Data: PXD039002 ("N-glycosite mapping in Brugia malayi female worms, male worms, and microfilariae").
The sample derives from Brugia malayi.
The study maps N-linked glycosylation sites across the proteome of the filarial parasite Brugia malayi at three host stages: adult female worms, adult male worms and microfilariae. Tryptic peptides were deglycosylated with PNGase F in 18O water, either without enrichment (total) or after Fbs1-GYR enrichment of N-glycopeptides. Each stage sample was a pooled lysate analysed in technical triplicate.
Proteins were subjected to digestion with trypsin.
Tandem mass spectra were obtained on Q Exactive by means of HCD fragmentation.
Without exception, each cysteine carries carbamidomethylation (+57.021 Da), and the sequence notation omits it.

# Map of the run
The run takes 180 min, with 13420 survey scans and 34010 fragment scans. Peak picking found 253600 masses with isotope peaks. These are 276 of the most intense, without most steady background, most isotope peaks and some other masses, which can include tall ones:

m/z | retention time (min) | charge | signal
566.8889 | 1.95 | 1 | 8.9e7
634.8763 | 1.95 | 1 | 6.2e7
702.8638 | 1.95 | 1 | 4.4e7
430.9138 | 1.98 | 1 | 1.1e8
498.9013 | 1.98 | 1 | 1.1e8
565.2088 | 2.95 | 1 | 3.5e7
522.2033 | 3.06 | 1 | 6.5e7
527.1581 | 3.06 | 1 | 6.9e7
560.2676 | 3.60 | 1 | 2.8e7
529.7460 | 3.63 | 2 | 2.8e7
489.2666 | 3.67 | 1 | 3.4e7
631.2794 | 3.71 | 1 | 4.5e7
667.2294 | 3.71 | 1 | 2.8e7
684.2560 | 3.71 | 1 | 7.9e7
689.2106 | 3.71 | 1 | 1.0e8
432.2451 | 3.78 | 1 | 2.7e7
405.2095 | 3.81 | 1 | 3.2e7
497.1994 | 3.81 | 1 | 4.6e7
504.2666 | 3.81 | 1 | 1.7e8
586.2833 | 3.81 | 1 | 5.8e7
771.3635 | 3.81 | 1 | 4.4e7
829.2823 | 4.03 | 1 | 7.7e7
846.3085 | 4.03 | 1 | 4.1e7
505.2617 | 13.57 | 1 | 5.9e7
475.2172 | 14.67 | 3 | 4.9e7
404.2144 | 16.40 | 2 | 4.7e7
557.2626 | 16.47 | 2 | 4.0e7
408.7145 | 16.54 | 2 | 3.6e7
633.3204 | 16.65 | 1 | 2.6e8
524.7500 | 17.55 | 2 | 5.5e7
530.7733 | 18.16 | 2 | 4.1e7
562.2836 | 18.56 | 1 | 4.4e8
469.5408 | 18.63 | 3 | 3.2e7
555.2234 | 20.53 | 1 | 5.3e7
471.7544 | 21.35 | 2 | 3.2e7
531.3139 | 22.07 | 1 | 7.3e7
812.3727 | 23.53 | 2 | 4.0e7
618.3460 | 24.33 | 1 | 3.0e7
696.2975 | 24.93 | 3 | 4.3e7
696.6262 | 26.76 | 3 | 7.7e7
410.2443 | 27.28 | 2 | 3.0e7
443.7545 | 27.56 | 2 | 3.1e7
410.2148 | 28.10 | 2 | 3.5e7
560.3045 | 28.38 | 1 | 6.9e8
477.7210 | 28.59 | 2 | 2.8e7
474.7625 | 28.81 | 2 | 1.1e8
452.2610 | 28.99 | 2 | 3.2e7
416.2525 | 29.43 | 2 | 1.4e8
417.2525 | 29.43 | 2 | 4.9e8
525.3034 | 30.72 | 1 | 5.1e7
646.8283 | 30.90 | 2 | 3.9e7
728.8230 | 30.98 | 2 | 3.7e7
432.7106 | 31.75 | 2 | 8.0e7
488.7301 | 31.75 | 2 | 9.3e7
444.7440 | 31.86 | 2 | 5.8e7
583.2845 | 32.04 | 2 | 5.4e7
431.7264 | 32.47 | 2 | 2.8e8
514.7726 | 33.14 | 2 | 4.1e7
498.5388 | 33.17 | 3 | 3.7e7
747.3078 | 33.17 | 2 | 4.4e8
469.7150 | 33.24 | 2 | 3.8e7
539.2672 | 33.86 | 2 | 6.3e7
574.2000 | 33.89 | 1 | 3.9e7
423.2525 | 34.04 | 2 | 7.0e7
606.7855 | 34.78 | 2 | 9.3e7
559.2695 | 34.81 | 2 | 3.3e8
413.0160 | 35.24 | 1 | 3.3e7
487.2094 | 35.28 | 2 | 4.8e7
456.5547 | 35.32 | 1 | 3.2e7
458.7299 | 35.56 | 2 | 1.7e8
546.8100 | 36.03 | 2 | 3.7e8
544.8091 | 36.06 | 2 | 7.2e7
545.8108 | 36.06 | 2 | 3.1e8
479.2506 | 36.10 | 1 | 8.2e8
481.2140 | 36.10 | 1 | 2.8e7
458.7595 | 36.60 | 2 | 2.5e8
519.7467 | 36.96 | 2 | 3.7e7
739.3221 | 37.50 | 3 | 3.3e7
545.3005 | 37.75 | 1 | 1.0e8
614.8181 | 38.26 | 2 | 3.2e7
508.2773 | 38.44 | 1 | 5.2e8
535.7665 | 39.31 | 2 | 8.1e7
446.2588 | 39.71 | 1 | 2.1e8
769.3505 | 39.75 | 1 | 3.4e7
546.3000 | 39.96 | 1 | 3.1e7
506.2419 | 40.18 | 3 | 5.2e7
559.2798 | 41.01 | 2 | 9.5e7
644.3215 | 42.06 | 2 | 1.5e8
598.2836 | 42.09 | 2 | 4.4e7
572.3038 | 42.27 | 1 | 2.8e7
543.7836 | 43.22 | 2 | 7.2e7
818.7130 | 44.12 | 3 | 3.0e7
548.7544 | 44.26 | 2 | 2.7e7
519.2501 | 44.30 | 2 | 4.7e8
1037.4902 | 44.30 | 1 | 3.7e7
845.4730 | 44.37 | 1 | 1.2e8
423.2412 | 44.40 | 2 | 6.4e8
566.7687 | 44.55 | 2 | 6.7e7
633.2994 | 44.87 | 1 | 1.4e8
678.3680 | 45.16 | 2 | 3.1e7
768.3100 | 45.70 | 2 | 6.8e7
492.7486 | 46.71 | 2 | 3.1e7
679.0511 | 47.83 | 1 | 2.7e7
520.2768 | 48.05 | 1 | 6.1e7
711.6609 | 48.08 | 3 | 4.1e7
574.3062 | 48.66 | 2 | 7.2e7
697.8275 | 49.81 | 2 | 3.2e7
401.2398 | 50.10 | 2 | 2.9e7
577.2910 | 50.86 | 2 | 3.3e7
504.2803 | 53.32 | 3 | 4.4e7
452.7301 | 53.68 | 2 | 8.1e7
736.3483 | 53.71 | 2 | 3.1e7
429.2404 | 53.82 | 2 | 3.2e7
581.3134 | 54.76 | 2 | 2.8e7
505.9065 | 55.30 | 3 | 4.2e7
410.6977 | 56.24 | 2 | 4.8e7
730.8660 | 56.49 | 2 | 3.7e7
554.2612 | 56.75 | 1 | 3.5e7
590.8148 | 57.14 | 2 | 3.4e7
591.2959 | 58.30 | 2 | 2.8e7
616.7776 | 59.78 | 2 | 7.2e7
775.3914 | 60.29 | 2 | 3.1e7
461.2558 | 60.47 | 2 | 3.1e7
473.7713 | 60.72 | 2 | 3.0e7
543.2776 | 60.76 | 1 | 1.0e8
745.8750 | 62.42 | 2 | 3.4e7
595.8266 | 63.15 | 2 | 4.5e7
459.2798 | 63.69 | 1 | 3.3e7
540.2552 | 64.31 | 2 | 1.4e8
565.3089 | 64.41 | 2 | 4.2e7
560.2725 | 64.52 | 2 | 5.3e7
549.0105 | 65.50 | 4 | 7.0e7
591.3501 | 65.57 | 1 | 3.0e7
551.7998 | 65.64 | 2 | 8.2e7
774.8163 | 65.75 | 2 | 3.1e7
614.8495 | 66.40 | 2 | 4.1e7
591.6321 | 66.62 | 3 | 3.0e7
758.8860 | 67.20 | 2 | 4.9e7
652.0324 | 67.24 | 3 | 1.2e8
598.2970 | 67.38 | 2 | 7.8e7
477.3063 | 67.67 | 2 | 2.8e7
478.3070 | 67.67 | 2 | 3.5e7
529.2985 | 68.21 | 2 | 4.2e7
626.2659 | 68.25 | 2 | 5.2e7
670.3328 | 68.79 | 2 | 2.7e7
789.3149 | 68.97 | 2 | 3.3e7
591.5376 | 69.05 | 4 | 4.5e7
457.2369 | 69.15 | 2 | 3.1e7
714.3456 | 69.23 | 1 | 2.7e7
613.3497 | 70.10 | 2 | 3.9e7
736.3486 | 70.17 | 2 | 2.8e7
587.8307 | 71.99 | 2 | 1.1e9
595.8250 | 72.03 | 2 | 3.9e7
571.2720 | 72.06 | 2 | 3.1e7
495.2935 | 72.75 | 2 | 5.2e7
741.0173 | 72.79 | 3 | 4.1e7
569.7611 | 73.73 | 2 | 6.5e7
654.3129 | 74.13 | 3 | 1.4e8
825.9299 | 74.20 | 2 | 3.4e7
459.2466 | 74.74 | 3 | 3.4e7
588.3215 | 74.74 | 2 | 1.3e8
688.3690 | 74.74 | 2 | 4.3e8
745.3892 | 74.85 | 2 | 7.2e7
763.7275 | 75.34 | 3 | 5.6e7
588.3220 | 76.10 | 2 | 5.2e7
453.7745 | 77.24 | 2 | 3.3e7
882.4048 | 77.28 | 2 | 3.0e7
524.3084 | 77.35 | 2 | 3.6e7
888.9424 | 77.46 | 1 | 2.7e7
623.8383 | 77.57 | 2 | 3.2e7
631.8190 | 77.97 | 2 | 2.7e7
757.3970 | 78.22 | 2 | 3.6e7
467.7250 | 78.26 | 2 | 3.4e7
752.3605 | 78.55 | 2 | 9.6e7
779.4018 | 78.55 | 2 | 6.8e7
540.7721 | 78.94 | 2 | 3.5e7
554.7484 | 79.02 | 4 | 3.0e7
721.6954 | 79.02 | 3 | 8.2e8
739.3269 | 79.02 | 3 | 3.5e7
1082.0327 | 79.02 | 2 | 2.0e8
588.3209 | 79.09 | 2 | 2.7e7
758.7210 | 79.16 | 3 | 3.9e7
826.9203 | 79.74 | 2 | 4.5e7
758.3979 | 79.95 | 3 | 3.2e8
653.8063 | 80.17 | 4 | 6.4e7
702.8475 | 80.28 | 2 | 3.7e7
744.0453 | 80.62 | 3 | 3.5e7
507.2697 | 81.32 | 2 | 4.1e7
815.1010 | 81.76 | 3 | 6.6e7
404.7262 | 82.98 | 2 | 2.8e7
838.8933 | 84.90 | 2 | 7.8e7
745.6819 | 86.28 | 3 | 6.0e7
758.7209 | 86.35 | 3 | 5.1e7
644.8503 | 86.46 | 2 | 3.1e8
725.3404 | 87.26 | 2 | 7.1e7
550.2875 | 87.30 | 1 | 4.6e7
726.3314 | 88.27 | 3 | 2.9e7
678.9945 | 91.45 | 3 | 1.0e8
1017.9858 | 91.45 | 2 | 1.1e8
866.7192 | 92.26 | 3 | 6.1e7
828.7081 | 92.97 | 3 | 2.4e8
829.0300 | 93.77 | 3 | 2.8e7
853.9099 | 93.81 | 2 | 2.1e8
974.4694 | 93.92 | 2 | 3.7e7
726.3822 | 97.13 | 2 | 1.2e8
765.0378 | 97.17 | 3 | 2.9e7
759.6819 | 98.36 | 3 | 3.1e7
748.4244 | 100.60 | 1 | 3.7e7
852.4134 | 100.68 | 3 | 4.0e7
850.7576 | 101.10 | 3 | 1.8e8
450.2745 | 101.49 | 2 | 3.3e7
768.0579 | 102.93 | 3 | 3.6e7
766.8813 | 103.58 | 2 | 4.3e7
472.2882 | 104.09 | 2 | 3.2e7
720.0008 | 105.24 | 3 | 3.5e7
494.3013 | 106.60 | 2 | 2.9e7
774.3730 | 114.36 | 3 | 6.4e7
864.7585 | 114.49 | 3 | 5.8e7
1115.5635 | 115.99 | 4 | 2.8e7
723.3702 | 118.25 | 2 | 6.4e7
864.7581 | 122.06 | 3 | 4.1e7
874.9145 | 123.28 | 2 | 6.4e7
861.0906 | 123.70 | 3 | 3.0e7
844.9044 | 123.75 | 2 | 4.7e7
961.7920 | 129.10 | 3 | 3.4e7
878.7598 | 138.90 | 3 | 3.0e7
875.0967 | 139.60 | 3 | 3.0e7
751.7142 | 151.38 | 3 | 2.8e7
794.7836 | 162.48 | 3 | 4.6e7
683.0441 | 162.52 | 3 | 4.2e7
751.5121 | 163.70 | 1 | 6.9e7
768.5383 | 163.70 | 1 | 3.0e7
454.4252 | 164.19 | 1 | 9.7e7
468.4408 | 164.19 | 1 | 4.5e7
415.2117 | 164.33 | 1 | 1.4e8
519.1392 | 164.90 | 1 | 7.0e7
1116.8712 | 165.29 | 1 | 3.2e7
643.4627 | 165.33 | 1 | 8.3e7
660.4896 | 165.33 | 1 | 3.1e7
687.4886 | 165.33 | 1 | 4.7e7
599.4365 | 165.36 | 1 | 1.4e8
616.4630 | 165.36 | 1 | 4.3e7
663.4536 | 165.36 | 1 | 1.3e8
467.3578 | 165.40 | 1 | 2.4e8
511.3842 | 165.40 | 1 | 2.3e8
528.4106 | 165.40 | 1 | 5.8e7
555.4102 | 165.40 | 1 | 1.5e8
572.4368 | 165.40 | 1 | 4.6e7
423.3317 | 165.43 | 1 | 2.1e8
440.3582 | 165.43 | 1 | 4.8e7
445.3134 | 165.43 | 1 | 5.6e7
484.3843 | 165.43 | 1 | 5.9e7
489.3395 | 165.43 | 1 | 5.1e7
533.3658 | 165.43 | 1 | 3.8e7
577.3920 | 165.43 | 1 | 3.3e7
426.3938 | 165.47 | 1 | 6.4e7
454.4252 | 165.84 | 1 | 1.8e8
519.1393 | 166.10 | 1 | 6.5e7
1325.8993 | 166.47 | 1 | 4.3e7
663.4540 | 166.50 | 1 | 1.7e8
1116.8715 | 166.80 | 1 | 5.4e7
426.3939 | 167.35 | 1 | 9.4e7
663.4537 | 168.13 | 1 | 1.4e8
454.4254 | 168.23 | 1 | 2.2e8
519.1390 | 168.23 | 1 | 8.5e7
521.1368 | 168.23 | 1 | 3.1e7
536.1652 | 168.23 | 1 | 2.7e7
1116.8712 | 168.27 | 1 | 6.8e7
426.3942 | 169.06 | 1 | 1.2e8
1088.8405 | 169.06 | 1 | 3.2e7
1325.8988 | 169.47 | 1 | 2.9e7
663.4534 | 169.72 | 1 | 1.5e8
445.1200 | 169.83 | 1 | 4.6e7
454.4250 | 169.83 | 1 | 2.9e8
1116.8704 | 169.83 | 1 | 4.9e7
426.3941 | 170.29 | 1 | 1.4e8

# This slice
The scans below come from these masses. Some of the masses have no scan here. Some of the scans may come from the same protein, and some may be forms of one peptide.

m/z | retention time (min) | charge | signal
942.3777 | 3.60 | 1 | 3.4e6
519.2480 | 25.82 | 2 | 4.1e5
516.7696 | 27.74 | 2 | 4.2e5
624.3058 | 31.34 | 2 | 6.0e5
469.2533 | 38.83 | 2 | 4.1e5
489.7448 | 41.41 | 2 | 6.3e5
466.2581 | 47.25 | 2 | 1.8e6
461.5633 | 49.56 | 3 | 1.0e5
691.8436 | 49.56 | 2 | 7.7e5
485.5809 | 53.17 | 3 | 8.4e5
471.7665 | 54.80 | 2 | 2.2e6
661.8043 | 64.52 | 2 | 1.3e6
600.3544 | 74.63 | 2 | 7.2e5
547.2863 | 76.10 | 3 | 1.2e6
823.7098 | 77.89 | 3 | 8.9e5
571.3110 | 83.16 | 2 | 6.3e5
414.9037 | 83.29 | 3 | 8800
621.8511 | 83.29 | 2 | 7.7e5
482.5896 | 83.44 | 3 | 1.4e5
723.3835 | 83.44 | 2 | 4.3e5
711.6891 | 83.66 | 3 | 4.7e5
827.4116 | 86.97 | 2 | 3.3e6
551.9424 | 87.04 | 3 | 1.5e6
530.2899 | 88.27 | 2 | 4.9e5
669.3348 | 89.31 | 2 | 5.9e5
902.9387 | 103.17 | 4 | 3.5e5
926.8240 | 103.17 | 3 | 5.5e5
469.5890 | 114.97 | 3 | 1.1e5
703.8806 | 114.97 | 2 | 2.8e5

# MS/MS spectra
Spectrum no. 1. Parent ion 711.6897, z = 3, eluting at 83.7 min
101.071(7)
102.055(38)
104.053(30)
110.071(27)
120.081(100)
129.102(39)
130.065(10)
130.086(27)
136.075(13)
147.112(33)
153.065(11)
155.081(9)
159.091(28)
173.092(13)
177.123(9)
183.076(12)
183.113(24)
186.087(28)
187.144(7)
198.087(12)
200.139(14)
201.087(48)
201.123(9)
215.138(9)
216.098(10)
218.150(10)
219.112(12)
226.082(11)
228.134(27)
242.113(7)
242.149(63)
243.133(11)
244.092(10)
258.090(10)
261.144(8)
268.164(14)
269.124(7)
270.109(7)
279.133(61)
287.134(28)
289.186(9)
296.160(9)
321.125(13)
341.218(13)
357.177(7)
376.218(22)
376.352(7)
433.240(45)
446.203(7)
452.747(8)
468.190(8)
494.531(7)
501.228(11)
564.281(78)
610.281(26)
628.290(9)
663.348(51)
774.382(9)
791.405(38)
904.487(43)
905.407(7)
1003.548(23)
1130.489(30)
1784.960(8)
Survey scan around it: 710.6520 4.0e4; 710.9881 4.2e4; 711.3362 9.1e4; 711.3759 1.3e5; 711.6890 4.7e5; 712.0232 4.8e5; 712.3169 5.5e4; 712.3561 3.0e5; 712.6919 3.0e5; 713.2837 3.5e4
Ranked matches:
- EALENASTNAEVLQVMGSAAK, very high, 99%
Peak identities: {"101.071": "Imm-Q", "102.055": "a1", "104.053": "Imm-M", "129.102": "y1-H2O", "130.086": "y1-NH3", "147.112": "y1", "173.092": "a2", "183.076": "b2-H2O", "186.087": "internal NA", "198.087": "internal TN-H2O", "200.139": "y2-H2O", "201.087": "b2", "201.123": "y2-NH3", "215.138": "internal LE-CO", "216.098": "internal TN", "218.150": "y2", "226.082": "internal EN-H2O", "228.134": "internal QV", "242.149": "internal LQ", "243.133": "internal LE", "244.092": "internal EN", "269.124": "internal TNA-H2O", "287.134": "internal TNA", "289.186": "y3", "296.160": "b3-H2O", "341.218": "internal VLQ", "357.177": "internal LEN", "376.218": "y4", "433.240": "y5", "452.747": "y9 2+", "564.281": "y6", "610.281": "b6-H2O", "628.290": "b6", "663.348": "y7", "774.382": "y8-NH3", "791.405": "y8", "904.487": "y9", "1003.548": "y10", "1130.489": "b11"}

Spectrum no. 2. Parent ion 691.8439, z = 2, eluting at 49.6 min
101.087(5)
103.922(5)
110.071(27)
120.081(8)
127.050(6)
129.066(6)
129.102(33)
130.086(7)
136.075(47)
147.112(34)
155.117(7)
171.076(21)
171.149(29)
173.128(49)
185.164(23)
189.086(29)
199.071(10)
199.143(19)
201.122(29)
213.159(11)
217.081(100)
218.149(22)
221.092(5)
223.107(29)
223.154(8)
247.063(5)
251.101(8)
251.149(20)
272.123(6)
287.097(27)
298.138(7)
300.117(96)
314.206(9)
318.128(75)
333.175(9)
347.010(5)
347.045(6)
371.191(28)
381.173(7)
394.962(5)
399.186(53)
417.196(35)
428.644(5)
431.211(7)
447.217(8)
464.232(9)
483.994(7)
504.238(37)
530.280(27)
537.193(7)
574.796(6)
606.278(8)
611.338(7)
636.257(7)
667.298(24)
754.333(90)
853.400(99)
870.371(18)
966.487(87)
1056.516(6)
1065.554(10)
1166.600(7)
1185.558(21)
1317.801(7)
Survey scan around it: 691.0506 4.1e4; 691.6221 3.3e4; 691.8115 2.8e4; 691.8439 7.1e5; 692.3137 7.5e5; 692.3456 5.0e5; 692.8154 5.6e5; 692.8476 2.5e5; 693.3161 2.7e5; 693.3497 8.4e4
Ranked matches:
- TDTVIVSYGNDAK, very high, 99%
Peak identities: {"129.102": "y1-H2O", "130.086": "y1-NH3", "136.075": "Imm-Y", "147.112": "y1", "185.164": "internal VI-CO", "189.086": "a2", "199.071": "b2-H2O", "201.122": "y2-NH3", "213.159": "internal VI", "217.081": "b2", "218.149": "y2", "221.092": "internal YG", "223.107": "internal SY-CO", "251.101": "internal SY", "287.097": "internal GND", "300.117": "b3-H2O", "314.206": "internal TVI", "318.128": "b3", "333.175": "y3", "399.186": "b4-H2O", "417.196": "b4", "447.217": "y4", "504.238": "y5", "530.280": "b5", "574.796": "y11-H2O 2+", "611.338": "b6-H2O", "667.298": "y6", "754.333": "y7", "853.400": "y8", "966.487": "y9", "1065.554": "y10", "1166.600": "y11"}

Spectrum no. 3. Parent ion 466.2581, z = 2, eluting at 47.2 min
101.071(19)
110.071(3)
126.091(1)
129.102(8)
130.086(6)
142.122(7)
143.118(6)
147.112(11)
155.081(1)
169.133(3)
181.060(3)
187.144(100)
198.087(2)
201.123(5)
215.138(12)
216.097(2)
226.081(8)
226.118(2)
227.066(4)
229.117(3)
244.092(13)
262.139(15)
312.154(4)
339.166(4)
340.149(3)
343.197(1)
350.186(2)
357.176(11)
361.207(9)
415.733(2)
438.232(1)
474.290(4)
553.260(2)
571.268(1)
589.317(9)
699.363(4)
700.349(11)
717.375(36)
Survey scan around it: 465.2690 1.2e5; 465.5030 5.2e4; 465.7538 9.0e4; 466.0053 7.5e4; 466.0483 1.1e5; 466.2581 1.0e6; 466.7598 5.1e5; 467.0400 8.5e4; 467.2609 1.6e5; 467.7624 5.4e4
Ranked matches:
- TIQDIVDK, very high, 99%
Peak identities: {"101.071": "Imm-Q", "129.102": "y1-H2O", "130.086": "y1-NH3", "147.112": "y1", "187.144": "a2", "201.123": "internal DI-CO", "215.138": "b2", "216.097": "internal QD-CO", "229.117": "internal DI", "244.092": "internal QD", "262.139": "y2", "343.197": "b3", "350.186": "y6-H2O 2+", "357.176": "internal IQD", "361.207": "y3", "415.733": "y7 2+", "474.290": "y4", "589.317": "y5", "699.363": "y6-H2O", "700.349": "y6-NH3", "717.375": "y6"}

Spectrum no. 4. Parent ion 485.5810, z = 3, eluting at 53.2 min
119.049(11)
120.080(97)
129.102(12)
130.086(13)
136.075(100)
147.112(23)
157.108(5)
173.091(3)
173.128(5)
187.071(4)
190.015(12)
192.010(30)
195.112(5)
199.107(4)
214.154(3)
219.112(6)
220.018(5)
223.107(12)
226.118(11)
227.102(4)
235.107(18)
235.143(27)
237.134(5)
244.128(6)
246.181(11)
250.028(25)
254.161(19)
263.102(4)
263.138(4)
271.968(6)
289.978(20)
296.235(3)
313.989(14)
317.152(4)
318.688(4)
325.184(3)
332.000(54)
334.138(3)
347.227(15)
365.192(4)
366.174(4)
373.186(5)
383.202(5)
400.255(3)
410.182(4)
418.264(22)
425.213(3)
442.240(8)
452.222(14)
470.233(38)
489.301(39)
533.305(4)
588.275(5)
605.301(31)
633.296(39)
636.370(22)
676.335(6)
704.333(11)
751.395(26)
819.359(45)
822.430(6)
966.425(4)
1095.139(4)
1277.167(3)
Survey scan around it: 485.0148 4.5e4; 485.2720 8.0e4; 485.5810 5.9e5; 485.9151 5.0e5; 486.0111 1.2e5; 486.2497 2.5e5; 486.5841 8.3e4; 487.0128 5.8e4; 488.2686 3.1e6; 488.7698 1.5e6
Ranked matches:
- RPESYADFAATVK, very high, 99%
Peak identities: {"120.080": "Imm-F", "129.102": "y1-H2O", "130.086": "y1-NH3", "136.075": "Imm-Y", "147.112": "y1", "173.091": "internal AT", "187.071": "internal AD", "199.107": "internal PE-CO", "219.112": "internal FA", "226.118": "internal AAT-H2O", "227.102": "internal PE", "235.107": "internal YA", "237.134": "b2-NH3", "244.128": "internal AAT", "246.181": "y2", "254.161": "b2", "263.102": "internal DF", "317.152": "b5 2+", "318.688": "y6 2+", "334.138": "internal ADF", "347.227": "y3", "365.192": "b3-H2O", "366.174": "b3-NH3", "383.202": "b3", "400.255": "y4-H2O", "410.182": "b7 2+", "418.264": "y4", "442.240": "a4", "452.222": "b4-H2O", "470.233": "b4", "489.301": "y5", "605.301": "a5", "633.296": "b5", "636.370": "y6", "676.335": "a6", "704.333": "b6", "751.395": "y7", "819.359": "b7", "822.430": "y8", "966.425": "b8"}

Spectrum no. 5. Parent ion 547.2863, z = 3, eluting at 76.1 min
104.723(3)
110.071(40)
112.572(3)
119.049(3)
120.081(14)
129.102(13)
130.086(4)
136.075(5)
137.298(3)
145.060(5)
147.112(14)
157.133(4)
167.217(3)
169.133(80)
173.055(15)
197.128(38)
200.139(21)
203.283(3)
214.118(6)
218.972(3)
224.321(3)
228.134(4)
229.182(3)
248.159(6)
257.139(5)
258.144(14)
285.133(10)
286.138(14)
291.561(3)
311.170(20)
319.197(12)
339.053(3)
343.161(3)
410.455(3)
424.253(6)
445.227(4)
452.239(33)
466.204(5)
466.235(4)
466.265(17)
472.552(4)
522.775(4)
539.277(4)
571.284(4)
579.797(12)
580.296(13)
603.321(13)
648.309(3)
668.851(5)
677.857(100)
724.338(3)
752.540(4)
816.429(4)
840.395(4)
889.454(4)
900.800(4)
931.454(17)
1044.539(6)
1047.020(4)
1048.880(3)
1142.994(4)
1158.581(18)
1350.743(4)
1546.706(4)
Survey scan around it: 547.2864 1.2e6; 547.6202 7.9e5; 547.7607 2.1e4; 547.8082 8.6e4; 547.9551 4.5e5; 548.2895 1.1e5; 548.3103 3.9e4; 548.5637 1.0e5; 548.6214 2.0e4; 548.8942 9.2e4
Ranked matches:
- DGIPVNIDNVHFATK, very high, 99%
Peak identities: {"110.071": "Imm-H", "120.081": "Imm-F", "129.102": "y1-H2O", "130.086": "y1-NH3", "145.060": "a2", "147.112": "y1", "169.133": "internal PV-CO", "173.055": "b2", "197.128": "internal PV", "200.139": "internal NI-CO", "214.118": "internal VN", "228.134": "internal NI", "248.159": "y2", "257.139": "internal HF-CO", "258.144": "a3", "285.133": "internal HF", "286.138": "b3", "311.170": "internal PVN", "319.197": "y3", "343.161": "internal NID", "424.253": "internal IPVN", "452.239": "y12 3+", "466.204": "internal DNVH", "466.235": "y8 2+", "466.265": "y4", "522.775": "y9 2+", "539.277": "internal PVNID", "571.284": "y10-NH3 2+", "579.797": "y10 2+", "580.296": "y10 2+ M+1", "603.321": "y5", "668.851": "y12-H2O 2+", "677.857": "y12 2+", "816.429": "y7", "931.454": "y8", "1044.539": "y9", "1158.581": "y10"}

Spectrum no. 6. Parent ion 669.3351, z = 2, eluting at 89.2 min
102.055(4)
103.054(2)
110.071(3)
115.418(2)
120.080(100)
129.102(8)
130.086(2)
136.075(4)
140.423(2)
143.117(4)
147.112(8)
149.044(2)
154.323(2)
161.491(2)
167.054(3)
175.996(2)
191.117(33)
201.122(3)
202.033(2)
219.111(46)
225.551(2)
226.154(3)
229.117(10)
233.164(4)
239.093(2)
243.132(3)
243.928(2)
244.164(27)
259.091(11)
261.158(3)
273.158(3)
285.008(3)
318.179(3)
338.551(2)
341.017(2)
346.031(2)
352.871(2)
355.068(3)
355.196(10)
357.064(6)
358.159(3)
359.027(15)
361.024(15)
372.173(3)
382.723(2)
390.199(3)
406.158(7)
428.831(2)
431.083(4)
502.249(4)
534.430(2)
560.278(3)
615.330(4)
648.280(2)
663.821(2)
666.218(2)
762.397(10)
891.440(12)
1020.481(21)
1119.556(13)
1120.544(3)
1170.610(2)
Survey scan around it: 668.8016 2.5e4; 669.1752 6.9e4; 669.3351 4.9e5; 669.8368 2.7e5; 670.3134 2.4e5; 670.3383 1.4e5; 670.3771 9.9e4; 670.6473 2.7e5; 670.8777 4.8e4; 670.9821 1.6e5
Ranked matches:
- FAVEEFLEEPK, very high, 99%
Peak identities: {"102.055": "Imm-E", "120.080": "Imm-F", "129.102": "y1-H2O", "130.086": "y1-NH3", "147.112": "y1", "191.117": "a2", "201.122": "internal VE-CO", "219.111": "b2", "226.154": "y2-H2O", "229.117": "internal VE", "233.164": "internal FL-CO", "243.132": "internal LE", "244.164": "y2", "259.091": "internal EE", "261.158": "internal FL", "318.179": "b3", "355.196": "y3-H2O", "358.159": "internal VEE", "372.173": "internal LEE", "390.199": "internal EFL", "406.158": "internal EEF", "502.249": "y4", "560.278": "y9 2+", "615.330": "y5", "762.397": "y6", "891.440": "y7", "1020.481": "y8", "1119.556": "y9"}

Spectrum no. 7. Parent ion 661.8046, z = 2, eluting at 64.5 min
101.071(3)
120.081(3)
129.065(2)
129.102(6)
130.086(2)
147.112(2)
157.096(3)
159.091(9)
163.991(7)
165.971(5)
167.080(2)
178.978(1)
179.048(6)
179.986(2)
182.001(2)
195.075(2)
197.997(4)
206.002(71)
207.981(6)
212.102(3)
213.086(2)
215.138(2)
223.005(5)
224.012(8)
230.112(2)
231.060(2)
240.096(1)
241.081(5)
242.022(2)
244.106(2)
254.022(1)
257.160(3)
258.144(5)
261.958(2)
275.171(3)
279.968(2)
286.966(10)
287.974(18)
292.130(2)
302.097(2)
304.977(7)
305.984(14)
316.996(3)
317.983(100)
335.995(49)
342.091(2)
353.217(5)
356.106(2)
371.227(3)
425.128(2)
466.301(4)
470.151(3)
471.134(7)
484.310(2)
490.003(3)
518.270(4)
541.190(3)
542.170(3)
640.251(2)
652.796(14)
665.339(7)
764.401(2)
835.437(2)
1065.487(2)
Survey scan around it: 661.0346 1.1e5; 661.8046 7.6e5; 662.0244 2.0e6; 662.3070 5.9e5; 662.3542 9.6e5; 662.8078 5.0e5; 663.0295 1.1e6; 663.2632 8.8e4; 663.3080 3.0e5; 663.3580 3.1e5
Ranked matches:
- QEDDAVFGWQK, very high, 99%
Peak identities: {"101.071": "a1", "120.081": "Imm-F", "129.102": "y1-H2O", "130.086": "y1-NH3", "147.112": "y1", "159.091": "Imm-W", "230.112": "a2", "240.096": "b2-H2O", "241.081": "b2-NH3", "257.160": "y2-H2O", "258.144": "y2-NH3", "275.171": "y2", "356.106": "b3-NH3", "470.151": "b4-H2O", "471.134": "b4-NH3", "518.270": "y4", "541.190": "b5-H2O", "542.170": "b5-NH3", "640.251": "b6-H2O", "652.796": "precursor-H2O 2+", "665.339": "y5", "764.401": "y6", "835.437": "y7", "1065.487": "y9"}

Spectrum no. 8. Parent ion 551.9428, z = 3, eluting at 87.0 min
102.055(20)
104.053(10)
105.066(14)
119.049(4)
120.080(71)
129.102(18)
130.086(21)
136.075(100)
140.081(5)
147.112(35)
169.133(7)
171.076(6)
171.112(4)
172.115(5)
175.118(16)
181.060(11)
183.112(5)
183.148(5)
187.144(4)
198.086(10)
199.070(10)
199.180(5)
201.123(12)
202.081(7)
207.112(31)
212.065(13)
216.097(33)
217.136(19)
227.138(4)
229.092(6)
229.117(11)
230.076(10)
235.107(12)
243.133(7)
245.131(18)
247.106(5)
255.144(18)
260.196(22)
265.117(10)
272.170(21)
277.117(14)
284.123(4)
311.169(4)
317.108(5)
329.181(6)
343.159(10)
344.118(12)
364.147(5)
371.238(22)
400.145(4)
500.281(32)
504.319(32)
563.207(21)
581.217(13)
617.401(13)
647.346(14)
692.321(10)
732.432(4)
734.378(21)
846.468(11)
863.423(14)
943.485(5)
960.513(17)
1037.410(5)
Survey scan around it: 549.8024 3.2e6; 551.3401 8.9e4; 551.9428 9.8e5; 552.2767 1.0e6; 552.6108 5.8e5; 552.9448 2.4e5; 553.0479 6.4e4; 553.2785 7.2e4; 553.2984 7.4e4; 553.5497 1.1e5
Ranked matches:
- SQLEYAVESFEVPR, very high, 99%
Peak identities: {"102.055": "Imm-E", "120.080": "Imm-F", "136.075": "Imm-Y", "171.112": "internal AV", "175.118": "y1", "198.086": "b2-H2O", "199.070": "b2-NH3", "201.123": "internal VE-CO", "207.112": "internal YA-CO", "216.097": "b2", "229.117": "internal VE", "235.107": "internal YA", "243.133": "internal LE", "255.144": "y2-NH3", "272.170": "y2", "277.117": "internal FE", "311.169": "b3-H2O", "329.181": "b3", "364.147": "internal EYA", "371.238": "y3", "500.281": "y4", "647.346": "y5", "692.321": "b6", "734.378": "y6", "863.423": "y7"}

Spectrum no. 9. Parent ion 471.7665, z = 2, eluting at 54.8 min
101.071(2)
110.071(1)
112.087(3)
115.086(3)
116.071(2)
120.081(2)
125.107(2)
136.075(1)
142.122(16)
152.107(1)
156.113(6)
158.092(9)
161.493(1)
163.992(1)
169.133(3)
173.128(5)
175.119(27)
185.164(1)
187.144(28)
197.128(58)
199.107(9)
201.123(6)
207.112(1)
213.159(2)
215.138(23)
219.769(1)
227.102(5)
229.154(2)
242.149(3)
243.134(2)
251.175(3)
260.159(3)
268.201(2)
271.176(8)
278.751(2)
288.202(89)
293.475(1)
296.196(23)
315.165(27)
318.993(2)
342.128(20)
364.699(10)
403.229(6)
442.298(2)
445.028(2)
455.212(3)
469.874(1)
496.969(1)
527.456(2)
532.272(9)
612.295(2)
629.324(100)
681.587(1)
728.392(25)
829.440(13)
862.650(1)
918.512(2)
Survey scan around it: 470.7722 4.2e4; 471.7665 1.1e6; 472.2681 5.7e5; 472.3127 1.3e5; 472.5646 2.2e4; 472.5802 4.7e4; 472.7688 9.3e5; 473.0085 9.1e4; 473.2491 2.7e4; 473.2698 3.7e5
Ranked matches:
- ITVPEDLR, very high, 99%
Peak identities: {"112.087": "Imm-R-NH3", "158.092": "y1-NH3", "173.128": "internal TV-CO", "175.119": "y1", "187.144": "a2", "197.128": "b2-H2O", "199.107": "internal PE-CO", "201.123": "internal TV", "215.138": "b2", "227.102": "internal PE", "271.176": "y2-NH3", "288.202": "y2", "296.196": "b3-H2O", "315.165": "y5 2+", "342.128": "internal PED", "364.699": "y6 2+", "403.229": "y3", "455.212": "internal PEDL", "532.272": "y4", "612.295": "y5-NH3", "629.324": "y5", "728.392": "y6", "829.440": "y7"}

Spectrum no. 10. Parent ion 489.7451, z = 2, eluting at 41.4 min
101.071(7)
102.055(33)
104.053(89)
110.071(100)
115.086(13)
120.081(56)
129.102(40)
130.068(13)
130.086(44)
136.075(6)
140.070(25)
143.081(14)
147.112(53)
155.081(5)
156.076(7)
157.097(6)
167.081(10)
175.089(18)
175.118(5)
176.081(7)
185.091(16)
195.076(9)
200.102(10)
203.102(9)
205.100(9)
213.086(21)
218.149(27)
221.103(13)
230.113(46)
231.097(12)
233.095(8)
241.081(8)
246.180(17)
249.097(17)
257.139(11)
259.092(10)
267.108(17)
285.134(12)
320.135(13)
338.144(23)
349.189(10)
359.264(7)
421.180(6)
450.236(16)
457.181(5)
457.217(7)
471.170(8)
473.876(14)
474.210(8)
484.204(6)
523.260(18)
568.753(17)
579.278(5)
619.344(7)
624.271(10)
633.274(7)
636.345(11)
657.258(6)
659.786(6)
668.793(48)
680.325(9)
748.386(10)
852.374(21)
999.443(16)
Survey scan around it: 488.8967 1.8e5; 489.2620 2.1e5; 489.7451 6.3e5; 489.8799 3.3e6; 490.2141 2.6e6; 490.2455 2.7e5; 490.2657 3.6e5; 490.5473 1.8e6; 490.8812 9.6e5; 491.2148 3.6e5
Ranked matches:
- ETEEMLVK, high, 85%
Peak identities: {"102.055": "a1", "104.053": "Imm-M", "129.102": "y1-H2O", "130.086": "y1-NH3", "147.112": "y1", "203.102": "a2", "213.086": "b2-H2O", "231.097": "b2", "246.180": "y2", "359.264": "y3", "471.170": "b4-H2O", "619.344": "y5", "748.386": "y6"}
Probably co-isolated: MAEHFGDTETMAK (3+, m/z 489.88): y2 218.149, y3 349.189, y4 450.236, y5 579.278, y6 680.325, y8 852.374, y9 999.443

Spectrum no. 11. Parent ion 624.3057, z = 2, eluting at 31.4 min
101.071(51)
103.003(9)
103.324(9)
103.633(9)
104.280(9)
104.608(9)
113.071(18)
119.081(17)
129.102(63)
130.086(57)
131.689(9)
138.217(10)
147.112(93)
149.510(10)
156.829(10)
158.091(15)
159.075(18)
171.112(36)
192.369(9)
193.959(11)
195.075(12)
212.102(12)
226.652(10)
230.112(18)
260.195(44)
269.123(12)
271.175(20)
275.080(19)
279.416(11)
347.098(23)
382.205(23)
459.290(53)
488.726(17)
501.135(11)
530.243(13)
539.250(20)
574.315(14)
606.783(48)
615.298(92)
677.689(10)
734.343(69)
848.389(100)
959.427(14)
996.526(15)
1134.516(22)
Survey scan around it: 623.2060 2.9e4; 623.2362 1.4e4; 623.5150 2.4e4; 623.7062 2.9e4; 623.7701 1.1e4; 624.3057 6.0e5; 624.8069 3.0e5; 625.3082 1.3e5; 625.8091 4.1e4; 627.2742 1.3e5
Ranked matches:
- LGTQNCDAQLK, very high, 99%
Peak identities: {"101.071": "Imm-Q", "129.102": "y1-H2O", "130.086": "y1-NH3", "147.112": "y1", "159.075": "internal GT", "171.112": "b2", "212.102": "internal TQ-H2O", "230.112": "internal TQ", "260.195": "y2", "275.080": "internal NC", "347.098": "internal CDA", "382.205": "b4-H2O", "459.290": "y4", "488.726": "y8 2+", "530.243": "y9-H2O 2+", "539.250": "y9 2+", "574.315": "y5", "615.298": "precursor-H2O 2+", "734.343": "y6", "848.389": "y7", "959.427": "y8-NH3", "1134.516": "y10"}

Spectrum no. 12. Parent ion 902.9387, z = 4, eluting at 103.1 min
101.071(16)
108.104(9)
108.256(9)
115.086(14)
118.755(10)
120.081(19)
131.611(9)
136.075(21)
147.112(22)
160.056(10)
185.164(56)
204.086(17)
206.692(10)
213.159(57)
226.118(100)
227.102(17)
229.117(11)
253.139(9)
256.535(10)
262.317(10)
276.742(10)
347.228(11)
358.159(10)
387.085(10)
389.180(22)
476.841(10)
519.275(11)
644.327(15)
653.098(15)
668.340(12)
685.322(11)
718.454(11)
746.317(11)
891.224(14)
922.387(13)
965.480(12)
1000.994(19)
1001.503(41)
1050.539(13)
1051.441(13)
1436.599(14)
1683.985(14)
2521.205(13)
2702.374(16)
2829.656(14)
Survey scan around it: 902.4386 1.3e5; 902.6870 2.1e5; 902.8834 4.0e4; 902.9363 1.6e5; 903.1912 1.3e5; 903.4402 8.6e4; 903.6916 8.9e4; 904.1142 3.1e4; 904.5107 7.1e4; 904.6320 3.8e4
Ranked matches:
- LVVEPDPDKNHIAPEFQAVIEDVECNEGDTVK as its M+2 isotope, high, 90%
Peak identities: {"101.071": "Imm-Q", "120.081": "Imm-F", "147.112": "y1", "185.164": "a2", "213.159": "b2", "347.228": "y3", "358.159": "internal IED", "519.275": "y5", "922.387": "y8", "965.480": "b17 2+", "1000.994": "b18 2+", "1001.503": "b18 2+ M+1", "1050.539": "b19 2+", "1051.441": "y9"}

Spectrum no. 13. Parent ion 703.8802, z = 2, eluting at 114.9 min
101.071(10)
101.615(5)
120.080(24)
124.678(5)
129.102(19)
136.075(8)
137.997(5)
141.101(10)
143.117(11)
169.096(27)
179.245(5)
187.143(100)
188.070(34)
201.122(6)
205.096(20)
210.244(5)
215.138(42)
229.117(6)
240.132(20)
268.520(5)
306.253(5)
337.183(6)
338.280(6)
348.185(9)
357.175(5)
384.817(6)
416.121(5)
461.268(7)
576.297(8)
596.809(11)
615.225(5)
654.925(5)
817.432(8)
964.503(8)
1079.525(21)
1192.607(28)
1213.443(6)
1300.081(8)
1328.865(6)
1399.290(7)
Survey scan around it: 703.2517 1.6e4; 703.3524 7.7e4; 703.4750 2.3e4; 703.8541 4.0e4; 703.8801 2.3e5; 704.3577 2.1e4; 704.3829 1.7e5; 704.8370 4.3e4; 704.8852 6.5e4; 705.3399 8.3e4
Ranked matches:
- TIIDFLQDLSNK, very high, 99%
Peak identities: {"101.071": "Imm-Q", "120.080": "Imm-F", "129.102": "y1-H2O", "187.143": "a2", "201.122": "internal LS", "215.138": "b2", "229.117": "internal ID", "348.185": "y3", "357.175": "internal LQD", "461.268": "y4", "576.297": "y5", "596.809": "y10 2+", "817.432": "y7", "964.503": "y8", "1079.525": "y9", "1192.607": "y10"}

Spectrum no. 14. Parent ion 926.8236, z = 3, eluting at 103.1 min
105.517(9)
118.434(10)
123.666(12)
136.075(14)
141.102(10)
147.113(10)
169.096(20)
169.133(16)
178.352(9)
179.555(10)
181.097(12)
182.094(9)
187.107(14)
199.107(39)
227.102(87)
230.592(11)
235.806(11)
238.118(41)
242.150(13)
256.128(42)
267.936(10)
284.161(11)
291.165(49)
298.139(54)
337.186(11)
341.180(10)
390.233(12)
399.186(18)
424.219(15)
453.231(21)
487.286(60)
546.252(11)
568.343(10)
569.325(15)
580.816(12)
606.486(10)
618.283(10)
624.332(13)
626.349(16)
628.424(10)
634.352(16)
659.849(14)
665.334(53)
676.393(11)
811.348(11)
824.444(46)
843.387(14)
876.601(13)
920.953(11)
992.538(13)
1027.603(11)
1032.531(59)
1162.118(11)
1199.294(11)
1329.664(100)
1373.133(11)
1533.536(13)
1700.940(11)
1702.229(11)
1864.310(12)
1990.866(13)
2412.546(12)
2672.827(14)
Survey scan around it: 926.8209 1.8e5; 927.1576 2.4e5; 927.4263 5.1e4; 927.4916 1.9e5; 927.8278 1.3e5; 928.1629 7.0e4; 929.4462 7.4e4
Ranked matches:
- QLLDVGPTPASVSALPEAPTAEFPVSGK, high, 90%
Peak identities: {"141.102": "internal PA-CO", "147.113": "y1", "169.096": "internal PA", "181.097": "internal PT-H2O", "187.107": "y2-NH3", "199.107": "internal PT", "227.102": "internal PE", "238.118": "internal GPT-H2O", "242.150": "b2", "256.128": "internal GPT", "284.161": "internal PVS", "291.165": "y3", "298.139": "internal PEA", "341.180": "internal APTA", "390.233": "y4", "399.186": "internal EAPT", "453.231": "b4-NH3", "487.286": "y5", "546.252": "internal PTAEF", "569.325": "b5", "626.349": "b6", "634.352": "y6", "665.334": "y13 2+", "824.444": "b8", "992.538": "b10", "1032.531": "y10", "1329.664": "y13"}

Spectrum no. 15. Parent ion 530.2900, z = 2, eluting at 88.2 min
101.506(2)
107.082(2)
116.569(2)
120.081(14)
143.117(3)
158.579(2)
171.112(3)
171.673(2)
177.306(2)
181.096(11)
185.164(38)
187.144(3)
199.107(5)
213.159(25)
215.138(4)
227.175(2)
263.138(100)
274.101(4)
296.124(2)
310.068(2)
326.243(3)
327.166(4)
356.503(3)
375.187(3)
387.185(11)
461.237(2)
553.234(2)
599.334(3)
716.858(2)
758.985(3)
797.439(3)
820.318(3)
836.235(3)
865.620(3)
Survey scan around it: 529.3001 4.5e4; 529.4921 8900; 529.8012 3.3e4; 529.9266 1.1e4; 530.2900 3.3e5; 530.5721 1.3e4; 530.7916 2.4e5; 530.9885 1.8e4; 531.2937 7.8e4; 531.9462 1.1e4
Ranked matches:
- VIITGDPTPF, low, 50%
Peak identities: {"120.081": "Imm-F", "171.112": "internal PT-CO", "181.096": "internal PT-H2O", "185.164": "a2", "187.144": "internal IT-CO", "199.107": "internal PT", "213.159": "b2", "215.138": "internal IT", "227.175": "internal II", "263.138": "y2", "274.101": "internal TGD", "326.243": "b3", "387.185": "internal ITGD", "461.237": "y4", "599.334": "b6", "797.439": "b8"}

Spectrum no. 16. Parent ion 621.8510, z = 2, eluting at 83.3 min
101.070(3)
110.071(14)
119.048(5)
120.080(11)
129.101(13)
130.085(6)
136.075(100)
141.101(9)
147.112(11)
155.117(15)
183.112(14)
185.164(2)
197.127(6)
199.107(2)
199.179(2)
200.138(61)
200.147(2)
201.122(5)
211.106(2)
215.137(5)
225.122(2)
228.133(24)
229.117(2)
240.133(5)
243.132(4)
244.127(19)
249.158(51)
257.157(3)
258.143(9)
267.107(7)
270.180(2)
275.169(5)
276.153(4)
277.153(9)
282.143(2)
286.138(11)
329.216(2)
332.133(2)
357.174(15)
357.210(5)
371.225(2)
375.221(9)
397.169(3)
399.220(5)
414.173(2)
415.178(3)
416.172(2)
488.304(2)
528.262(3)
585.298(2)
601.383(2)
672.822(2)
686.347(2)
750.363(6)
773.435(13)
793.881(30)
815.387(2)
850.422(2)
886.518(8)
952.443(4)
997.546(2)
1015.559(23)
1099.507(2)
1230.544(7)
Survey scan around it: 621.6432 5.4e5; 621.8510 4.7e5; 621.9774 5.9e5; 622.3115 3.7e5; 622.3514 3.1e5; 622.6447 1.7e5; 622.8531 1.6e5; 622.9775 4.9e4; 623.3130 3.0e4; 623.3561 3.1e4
Ranked matches:
- NIEIGDIIVEK, very high, 99%
Peak identities: {"129.101": "y1-H2O", "130.085": "y1-NH3", "147.112": "y1", "200.138": "a2", "211.106": "b2-NH3", "228.133": "b2", "258.143": "y2-H2O", "276.153": "y2", "286.138": "internal IGD", "357.174": "b3", "357.210": "y3-H2O", "375.221": "y3", "399.220": "internal IGDI", "415.178": "internal EIGD", "488.304": "y4", "601.383": "y5", "773.435": "y7", "886.518": "y8", "997.546": "y9-H2O", "1015.559": "y9"}

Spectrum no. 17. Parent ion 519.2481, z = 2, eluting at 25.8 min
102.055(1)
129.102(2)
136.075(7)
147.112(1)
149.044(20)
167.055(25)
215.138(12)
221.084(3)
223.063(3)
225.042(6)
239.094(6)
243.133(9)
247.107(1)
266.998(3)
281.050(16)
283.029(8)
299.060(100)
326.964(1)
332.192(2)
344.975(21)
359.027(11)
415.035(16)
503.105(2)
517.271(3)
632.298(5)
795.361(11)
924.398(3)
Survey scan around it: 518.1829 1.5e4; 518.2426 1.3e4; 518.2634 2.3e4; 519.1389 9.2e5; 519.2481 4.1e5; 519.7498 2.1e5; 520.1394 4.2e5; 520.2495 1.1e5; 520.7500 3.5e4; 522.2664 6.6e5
Ranked matches:
- LEYDGQNAK, very high, 99%
Peak identities: {"102.055": "Imm-E", "129.102": "y1-H2O", "136.075": "Imm-Y", "147.112": "y1", "215.138": "a2", "243.133": "b2", "332.192": "y3", "517.271": "y5", "632.298": "y6", "795.361": "y7", "924.398": "y8"}

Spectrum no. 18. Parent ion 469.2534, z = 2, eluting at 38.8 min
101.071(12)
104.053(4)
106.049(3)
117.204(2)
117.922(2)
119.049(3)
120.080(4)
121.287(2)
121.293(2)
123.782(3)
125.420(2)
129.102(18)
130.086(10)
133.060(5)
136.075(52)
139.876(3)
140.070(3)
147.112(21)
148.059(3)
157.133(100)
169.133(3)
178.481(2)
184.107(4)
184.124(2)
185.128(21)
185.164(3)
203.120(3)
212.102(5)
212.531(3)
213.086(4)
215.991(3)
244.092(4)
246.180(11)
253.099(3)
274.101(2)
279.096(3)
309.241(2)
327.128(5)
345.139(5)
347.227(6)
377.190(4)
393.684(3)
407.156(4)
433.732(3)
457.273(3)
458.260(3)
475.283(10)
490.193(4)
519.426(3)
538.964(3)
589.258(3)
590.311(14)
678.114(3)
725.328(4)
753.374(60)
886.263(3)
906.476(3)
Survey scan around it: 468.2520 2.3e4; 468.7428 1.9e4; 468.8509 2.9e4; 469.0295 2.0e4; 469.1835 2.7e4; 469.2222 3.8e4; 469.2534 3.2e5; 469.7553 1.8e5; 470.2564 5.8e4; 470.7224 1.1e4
Ranked matches:
- ALYDQTVK, very high, 99%
Peak identities: {"101.071": "Imm-Q", "129.102": "y1-H2O", "130.086": "y1-NH3", "136.075": "Imm-Y", "147.112": "y1", "157.133": "a2", "185.128": "b2", "244.092": "internal DQ", "246.180": "y2", "279.096": "internal YD", "327.128": "internal DQT-H2O", "345.139": "internal DQT", "347.227": "y3", "377.190": "y6 2+", "407.156": "internal YDQ", "433.732": "y7 2+", "457.273": "y4-H2O", "458.260": "y4-NH3", "475.283": "y4", "590.311": "y5", "753.374": "y6"}

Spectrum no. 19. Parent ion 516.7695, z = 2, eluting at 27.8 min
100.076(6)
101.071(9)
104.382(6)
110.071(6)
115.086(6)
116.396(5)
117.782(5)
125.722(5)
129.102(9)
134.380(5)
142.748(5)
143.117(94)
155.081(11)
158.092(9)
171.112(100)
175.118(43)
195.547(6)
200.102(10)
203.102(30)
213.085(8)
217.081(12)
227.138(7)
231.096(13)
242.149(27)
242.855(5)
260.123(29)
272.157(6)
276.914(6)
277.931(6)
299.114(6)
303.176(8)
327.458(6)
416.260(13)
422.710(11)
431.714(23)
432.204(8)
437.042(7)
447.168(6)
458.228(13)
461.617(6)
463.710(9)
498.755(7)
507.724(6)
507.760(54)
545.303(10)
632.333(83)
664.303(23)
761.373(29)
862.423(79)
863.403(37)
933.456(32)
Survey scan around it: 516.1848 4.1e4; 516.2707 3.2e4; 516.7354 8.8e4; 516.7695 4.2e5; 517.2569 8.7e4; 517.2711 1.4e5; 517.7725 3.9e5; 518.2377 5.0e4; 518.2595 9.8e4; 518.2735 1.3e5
Ranked matches:
- VATESELQR, very high, 99%
Peak identities: {"101.071": "Imm-Q", "143.117": "a2", "158.092": "y1-NH3", "171.112": "b2", "175.118": "y1", "203.102": "internal TE-CO", "213.085": "internal TE-H2O", "217.081": "internal ES", "231.096": "internal TE", "242.149": "internal LQ", "272.157": "b3", "303.176": "y2", "416.260": "y3", "422.710": "y7-H2O 2+", "431.714": "y7 2+", "447.168": "internal TESE", "458.228": "y8-H2O 2+", "507.760": "precursor-H2O 2+", "545.303": "y4", "632.333": "y5", "761.373": "y6", "862.423": "y7", "933.456": "y8"}

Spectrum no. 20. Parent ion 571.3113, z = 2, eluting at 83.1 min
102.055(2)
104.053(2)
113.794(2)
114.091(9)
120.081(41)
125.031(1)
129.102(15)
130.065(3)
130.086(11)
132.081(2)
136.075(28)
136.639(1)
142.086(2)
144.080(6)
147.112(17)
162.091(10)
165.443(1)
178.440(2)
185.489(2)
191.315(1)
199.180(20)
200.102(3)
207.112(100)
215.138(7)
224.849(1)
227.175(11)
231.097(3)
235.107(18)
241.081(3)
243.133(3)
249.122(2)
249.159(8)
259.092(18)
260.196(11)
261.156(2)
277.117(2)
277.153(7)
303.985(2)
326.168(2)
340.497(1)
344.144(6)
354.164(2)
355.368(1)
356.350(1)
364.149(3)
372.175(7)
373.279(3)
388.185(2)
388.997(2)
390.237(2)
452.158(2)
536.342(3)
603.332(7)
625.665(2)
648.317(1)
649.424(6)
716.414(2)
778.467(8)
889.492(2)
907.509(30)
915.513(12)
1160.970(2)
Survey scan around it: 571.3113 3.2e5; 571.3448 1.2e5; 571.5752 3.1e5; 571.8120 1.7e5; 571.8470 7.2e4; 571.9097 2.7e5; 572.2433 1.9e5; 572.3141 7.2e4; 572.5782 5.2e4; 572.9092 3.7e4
Ranked matches:
- SFEEIYILK, very high, 99%
Peak identities: {"102.055": "Imm-E", "120.081": "Imm-F", "129.102": "y1-H2O", "130.086": "y1-NH3", "136.075": "Imm-Y", "147.112": "y1", "199.180": "internal IL-CO", "207.112": "a2", "215.138": "internal EI-CO", "227.175": "internal IL", "231.097": "internal EE-CO", "235.107": "b2", "241.081": "internal EE-H2O", "243.133": "internal EI", "249.122": "internal FE-CO", "249.159": "internal IY-CO", "259.092": "internal EE", "260.196": "y2", "277.117": "internal FE", "277.153": "internal IY", "354.164": "internal EEI-H2O", "364.149": "b3", "372.175": "internal EEI", "373.279": "y3", "390.237": "internal IYI", "536.342": "y4", "649.424": "y5", "778.467": "y6", "889.492": "y7-H2O", "907.509": "y7"}

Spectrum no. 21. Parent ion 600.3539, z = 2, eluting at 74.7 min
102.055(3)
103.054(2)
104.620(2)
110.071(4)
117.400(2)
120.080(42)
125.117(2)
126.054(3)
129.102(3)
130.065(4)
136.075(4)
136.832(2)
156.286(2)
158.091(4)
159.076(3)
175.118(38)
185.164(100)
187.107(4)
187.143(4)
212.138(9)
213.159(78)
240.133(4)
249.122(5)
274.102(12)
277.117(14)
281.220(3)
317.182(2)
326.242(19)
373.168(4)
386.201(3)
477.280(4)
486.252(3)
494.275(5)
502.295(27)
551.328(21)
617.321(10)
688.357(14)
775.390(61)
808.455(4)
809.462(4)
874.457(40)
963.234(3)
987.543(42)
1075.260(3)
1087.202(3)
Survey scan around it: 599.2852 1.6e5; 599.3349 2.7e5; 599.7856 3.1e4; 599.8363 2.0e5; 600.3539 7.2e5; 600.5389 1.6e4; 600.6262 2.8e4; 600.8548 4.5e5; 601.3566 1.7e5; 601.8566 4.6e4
Ranked matches:
- LVIVSADVIDR, very high, 99%
Peak identities: {"158.091": "y1-NH3", "159.076": "internal SA", "175.118": "y1", "185.164": "a2", "187.107": "internal VS", "213.159": "b2", "274.102": "internal SAD", "326.242": "b3", "373.168": "internal VSAD", "386.201": "y3-NH3", "494.275": "y9 2+", "502.295": "y4", "617.321": "y5", "688.357": "y6", "775.390": "y7", "874.457": "y8", "987.543": "y9"}

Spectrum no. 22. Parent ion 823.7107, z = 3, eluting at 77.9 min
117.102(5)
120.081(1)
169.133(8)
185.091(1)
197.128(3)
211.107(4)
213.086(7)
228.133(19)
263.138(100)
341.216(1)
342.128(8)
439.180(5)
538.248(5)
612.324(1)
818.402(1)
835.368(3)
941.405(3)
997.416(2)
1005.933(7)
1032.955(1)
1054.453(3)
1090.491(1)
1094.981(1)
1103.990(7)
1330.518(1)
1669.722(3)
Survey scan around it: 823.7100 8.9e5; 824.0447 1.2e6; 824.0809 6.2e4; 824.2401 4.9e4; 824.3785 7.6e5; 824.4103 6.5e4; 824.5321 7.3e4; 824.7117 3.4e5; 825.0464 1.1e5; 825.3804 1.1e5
Ranked matches:
- VQIEGGDDQNRVDENPDEPVPF, high, 90%
Peak identities: {"120.081": "Imm-F", "169.133": "internal PV-CO", "185.091": "internal PD-CO", "197.128": "internal PV", "211.107": "b2-NH3", "213.086": "internal PD", "228.133": "b2", "263.138": "y2", "341.216": "b3", "342.128": "internal PDE", "439.180": "internal PDEP", "538.248": "internal PDEPV", "835.368": "b15 2+", "941.405": "b17 2+", "997.416": "b18-NH3 2+", "1005.933": "b18 2+", "1054.453": "b19 2+", "1094.981": "b20-H2O 2+", "1103.990": "b20 2+", "1669.722": "b15"}

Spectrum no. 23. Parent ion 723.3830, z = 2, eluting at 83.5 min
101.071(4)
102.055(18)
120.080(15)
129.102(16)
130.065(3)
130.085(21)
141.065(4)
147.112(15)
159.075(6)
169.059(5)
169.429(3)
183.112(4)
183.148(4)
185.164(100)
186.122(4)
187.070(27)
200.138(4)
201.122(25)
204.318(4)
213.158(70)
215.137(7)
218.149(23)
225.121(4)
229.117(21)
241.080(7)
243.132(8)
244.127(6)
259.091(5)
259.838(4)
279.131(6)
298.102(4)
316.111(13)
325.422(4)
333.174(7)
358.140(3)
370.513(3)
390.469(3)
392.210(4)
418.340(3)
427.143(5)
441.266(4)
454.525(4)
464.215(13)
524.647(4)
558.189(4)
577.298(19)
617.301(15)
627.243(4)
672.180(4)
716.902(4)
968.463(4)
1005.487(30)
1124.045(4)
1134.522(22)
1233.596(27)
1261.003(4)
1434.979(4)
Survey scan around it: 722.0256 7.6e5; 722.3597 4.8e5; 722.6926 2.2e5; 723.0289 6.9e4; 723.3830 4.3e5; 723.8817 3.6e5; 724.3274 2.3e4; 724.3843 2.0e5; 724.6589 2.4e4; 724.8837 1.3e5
Ranked matches:
- LVVEGEELIMDAK, very high, 99%
Peak identities: {"102.055": "Imm-E", "129.102": "y1-H2O", "130.085": "y1-NH3", "147.112": "y1", "159.075": "internal EG-CO", "169.059": "internal EG-H2O", "185.164": "a2", "187.070": "internal EG", "200.138": "y2-H2O", "201.122": "y2-NH3", "213.158": "b2", "215.137": "internal EL-CO", "218.149": "y2", "225.121": "internal EL-H2O", "229.117": "internal VE", "241.080": "internal EE-H2O", "243.132": "internal EL", "259.091": "internal EE", "298.102": "internal EGE-H2O", "316.111": "internal EGE", "333.174": "y3", "441.266": "b4", "464.215": "y4", "577.298": "y5", "617.301": "y11 2+", "1005.487": "y9", "1134.522": "y10", "1233.596": "y11"}

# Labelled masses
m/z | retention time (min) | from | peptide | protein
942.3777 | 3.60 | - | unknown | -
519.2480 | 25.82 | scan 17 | LEYDGQNAK | Immunoglobulin I-set domain containing protein (A0A4E9FFJ6)
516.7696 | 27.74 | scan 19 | VATESELQR | Immunoglobulin I-set domain containing protein (A0A4E9FFJ6)
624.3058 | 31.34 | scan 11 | LGTQNCDAQLK | Immunoglobulin I-set domain containing protein (A0A4E9FFJ6)
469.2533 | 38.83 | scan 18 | ALYDQTVK | Immunoglobulin I-set domain containing protein (A0A4E9FFJ6)
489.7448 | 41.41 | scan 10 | ETEEMLVK | bma-vps-32.1
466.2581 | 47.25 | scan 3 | TIQDIVDK | Bm9249 (A0A0H5SI32)
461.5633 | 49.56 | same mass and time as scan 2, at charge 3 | TDTVIVSYGNDAK | Bm9249 (A0A0H5SI32)
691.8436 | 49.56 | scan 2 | TDTVIVSYGNDAK | Bm9249 (A0A0H5SI32)
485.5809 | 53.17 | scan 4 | RPESYADFAATVK | Bm9249 (A0A0H5SI32)
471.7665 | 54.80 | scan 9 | ITVPEDLR | Bm9249 (A0A0H5SI32)
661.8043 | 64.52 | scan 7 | QEDDAVFGWQK | Bm9249 (A0A0H5SI32)
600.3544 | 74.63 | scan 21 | LVIVSADVIDR | Immunoglobulin I-set domain containing protein (A0A4E9FFJ6)
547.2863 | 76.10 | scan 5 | DGIPVNIDNVHFATK | Immunoglobulin I-set domain containing protein (A0A4E9FFJ6)
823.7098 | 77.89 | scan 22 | VQIEGGDDQNRVDENPDEPVPF | Bm9249 (A0A0H5SI32)
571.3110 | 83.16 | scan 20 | SFEEIYILK | Immunoglobulin I-set domain containing protein (A0A4E9FFJ6)
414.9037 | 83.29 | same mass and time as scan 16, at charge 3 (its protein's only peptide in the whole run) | NIEIGDIIVEK | Abnormal cell migration protein 18-like fibronectin type I domain-containing protein (A0A8L7SKJ2) (rests on one peptide)
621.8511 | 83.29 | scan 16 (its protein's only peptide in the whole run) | NIEIGDIIVEK | Abnormal cell migration protein 18-like fibronectin type I domain-containing protein (A0A8L7SKJ2) (rests on one peptide)
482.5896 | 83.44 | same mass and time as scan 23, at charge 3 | LVVEGEELIMDAK | Immunoglobulin I-set domain containing protein (A0A4E9FFJ6)
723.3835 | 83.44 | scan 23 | LVVEGEELIMDAK | Immunoglobulin I-set domain containing protein (A0A4E9FFJ6)
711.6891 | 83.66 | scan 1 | EALENASTNAEVLQVMGSAAK | bma-vps-32.1
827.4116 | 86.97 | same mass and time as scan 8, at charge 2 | SQLEYAVESFEVPR | Bm9249 (A0A0H5SI32)
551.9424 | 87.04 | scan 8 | SQLEYAVESFEVPR | Bm9249 (A0A0H5SI32)
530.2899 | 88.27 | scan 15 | VIITGDPTPF (uncertain) | Immunoglobulin I-set domain containing protein (A0A4E9FFJ6), if the peptide is right
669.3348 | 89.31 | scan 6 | FAVEEFLEEPK | Immunoglobulin I-set domain containing protein (A0A4E9FFJ6)
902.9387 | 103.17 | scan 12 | LVVEPDPDKNHIAPEFQAVIEDVECNEGDTVK as its M+2 isotope | Immunoglobulin I-set domain containing protein (A0A4E9FFJ6)
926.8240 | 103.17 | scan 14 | QLLDVGPTPASVSALPEAPTAEFPVSGK | bma-vps-32.1
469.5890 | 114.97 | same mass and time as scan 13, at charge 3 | TIIDFLQDLSNK | Immunoglobulin I-set domain containing protein (A0A4E9FFJ6)
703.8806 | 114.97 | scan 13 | TIIDFLQDLSNK | Immunoglobulin I-set domain containing protein (A0A4E9FFJ6)

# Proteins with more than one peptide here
- Scans 1, 10 and 14: 3 peptides of Bm2970 (bma-vps-32.1, A0A0K0J890). These scans cover residues 30-37, 93-113 and 178-205 of its 227 residues.
- Scans 2, 3, 4, 7, 8, 9 and 22: 7 peptides of Bm9249 (Bm9249, A0A0H5SI32). These scans cover residues 22-34, 67-77, 127-134, 139-151, 278-291, 304-311 and 317-338 of its 487 residues.
- Scans 5, 6, 11, 12, 13, 17, 18, 19, 20, 21 and 23: 11 peptides of Immunoglobulin I-set domain containing protein (Bm2092, A0A4E9FFJ6). These scans cover residues 263-274, 687-695, 726-757, 817-827, 1240-1247, 1479-1487, 1828-1840, 2410-2420, 2776-2790, 2927-2937 and 3441-3449 of its 7570 residues. Scan 15 may belong here too.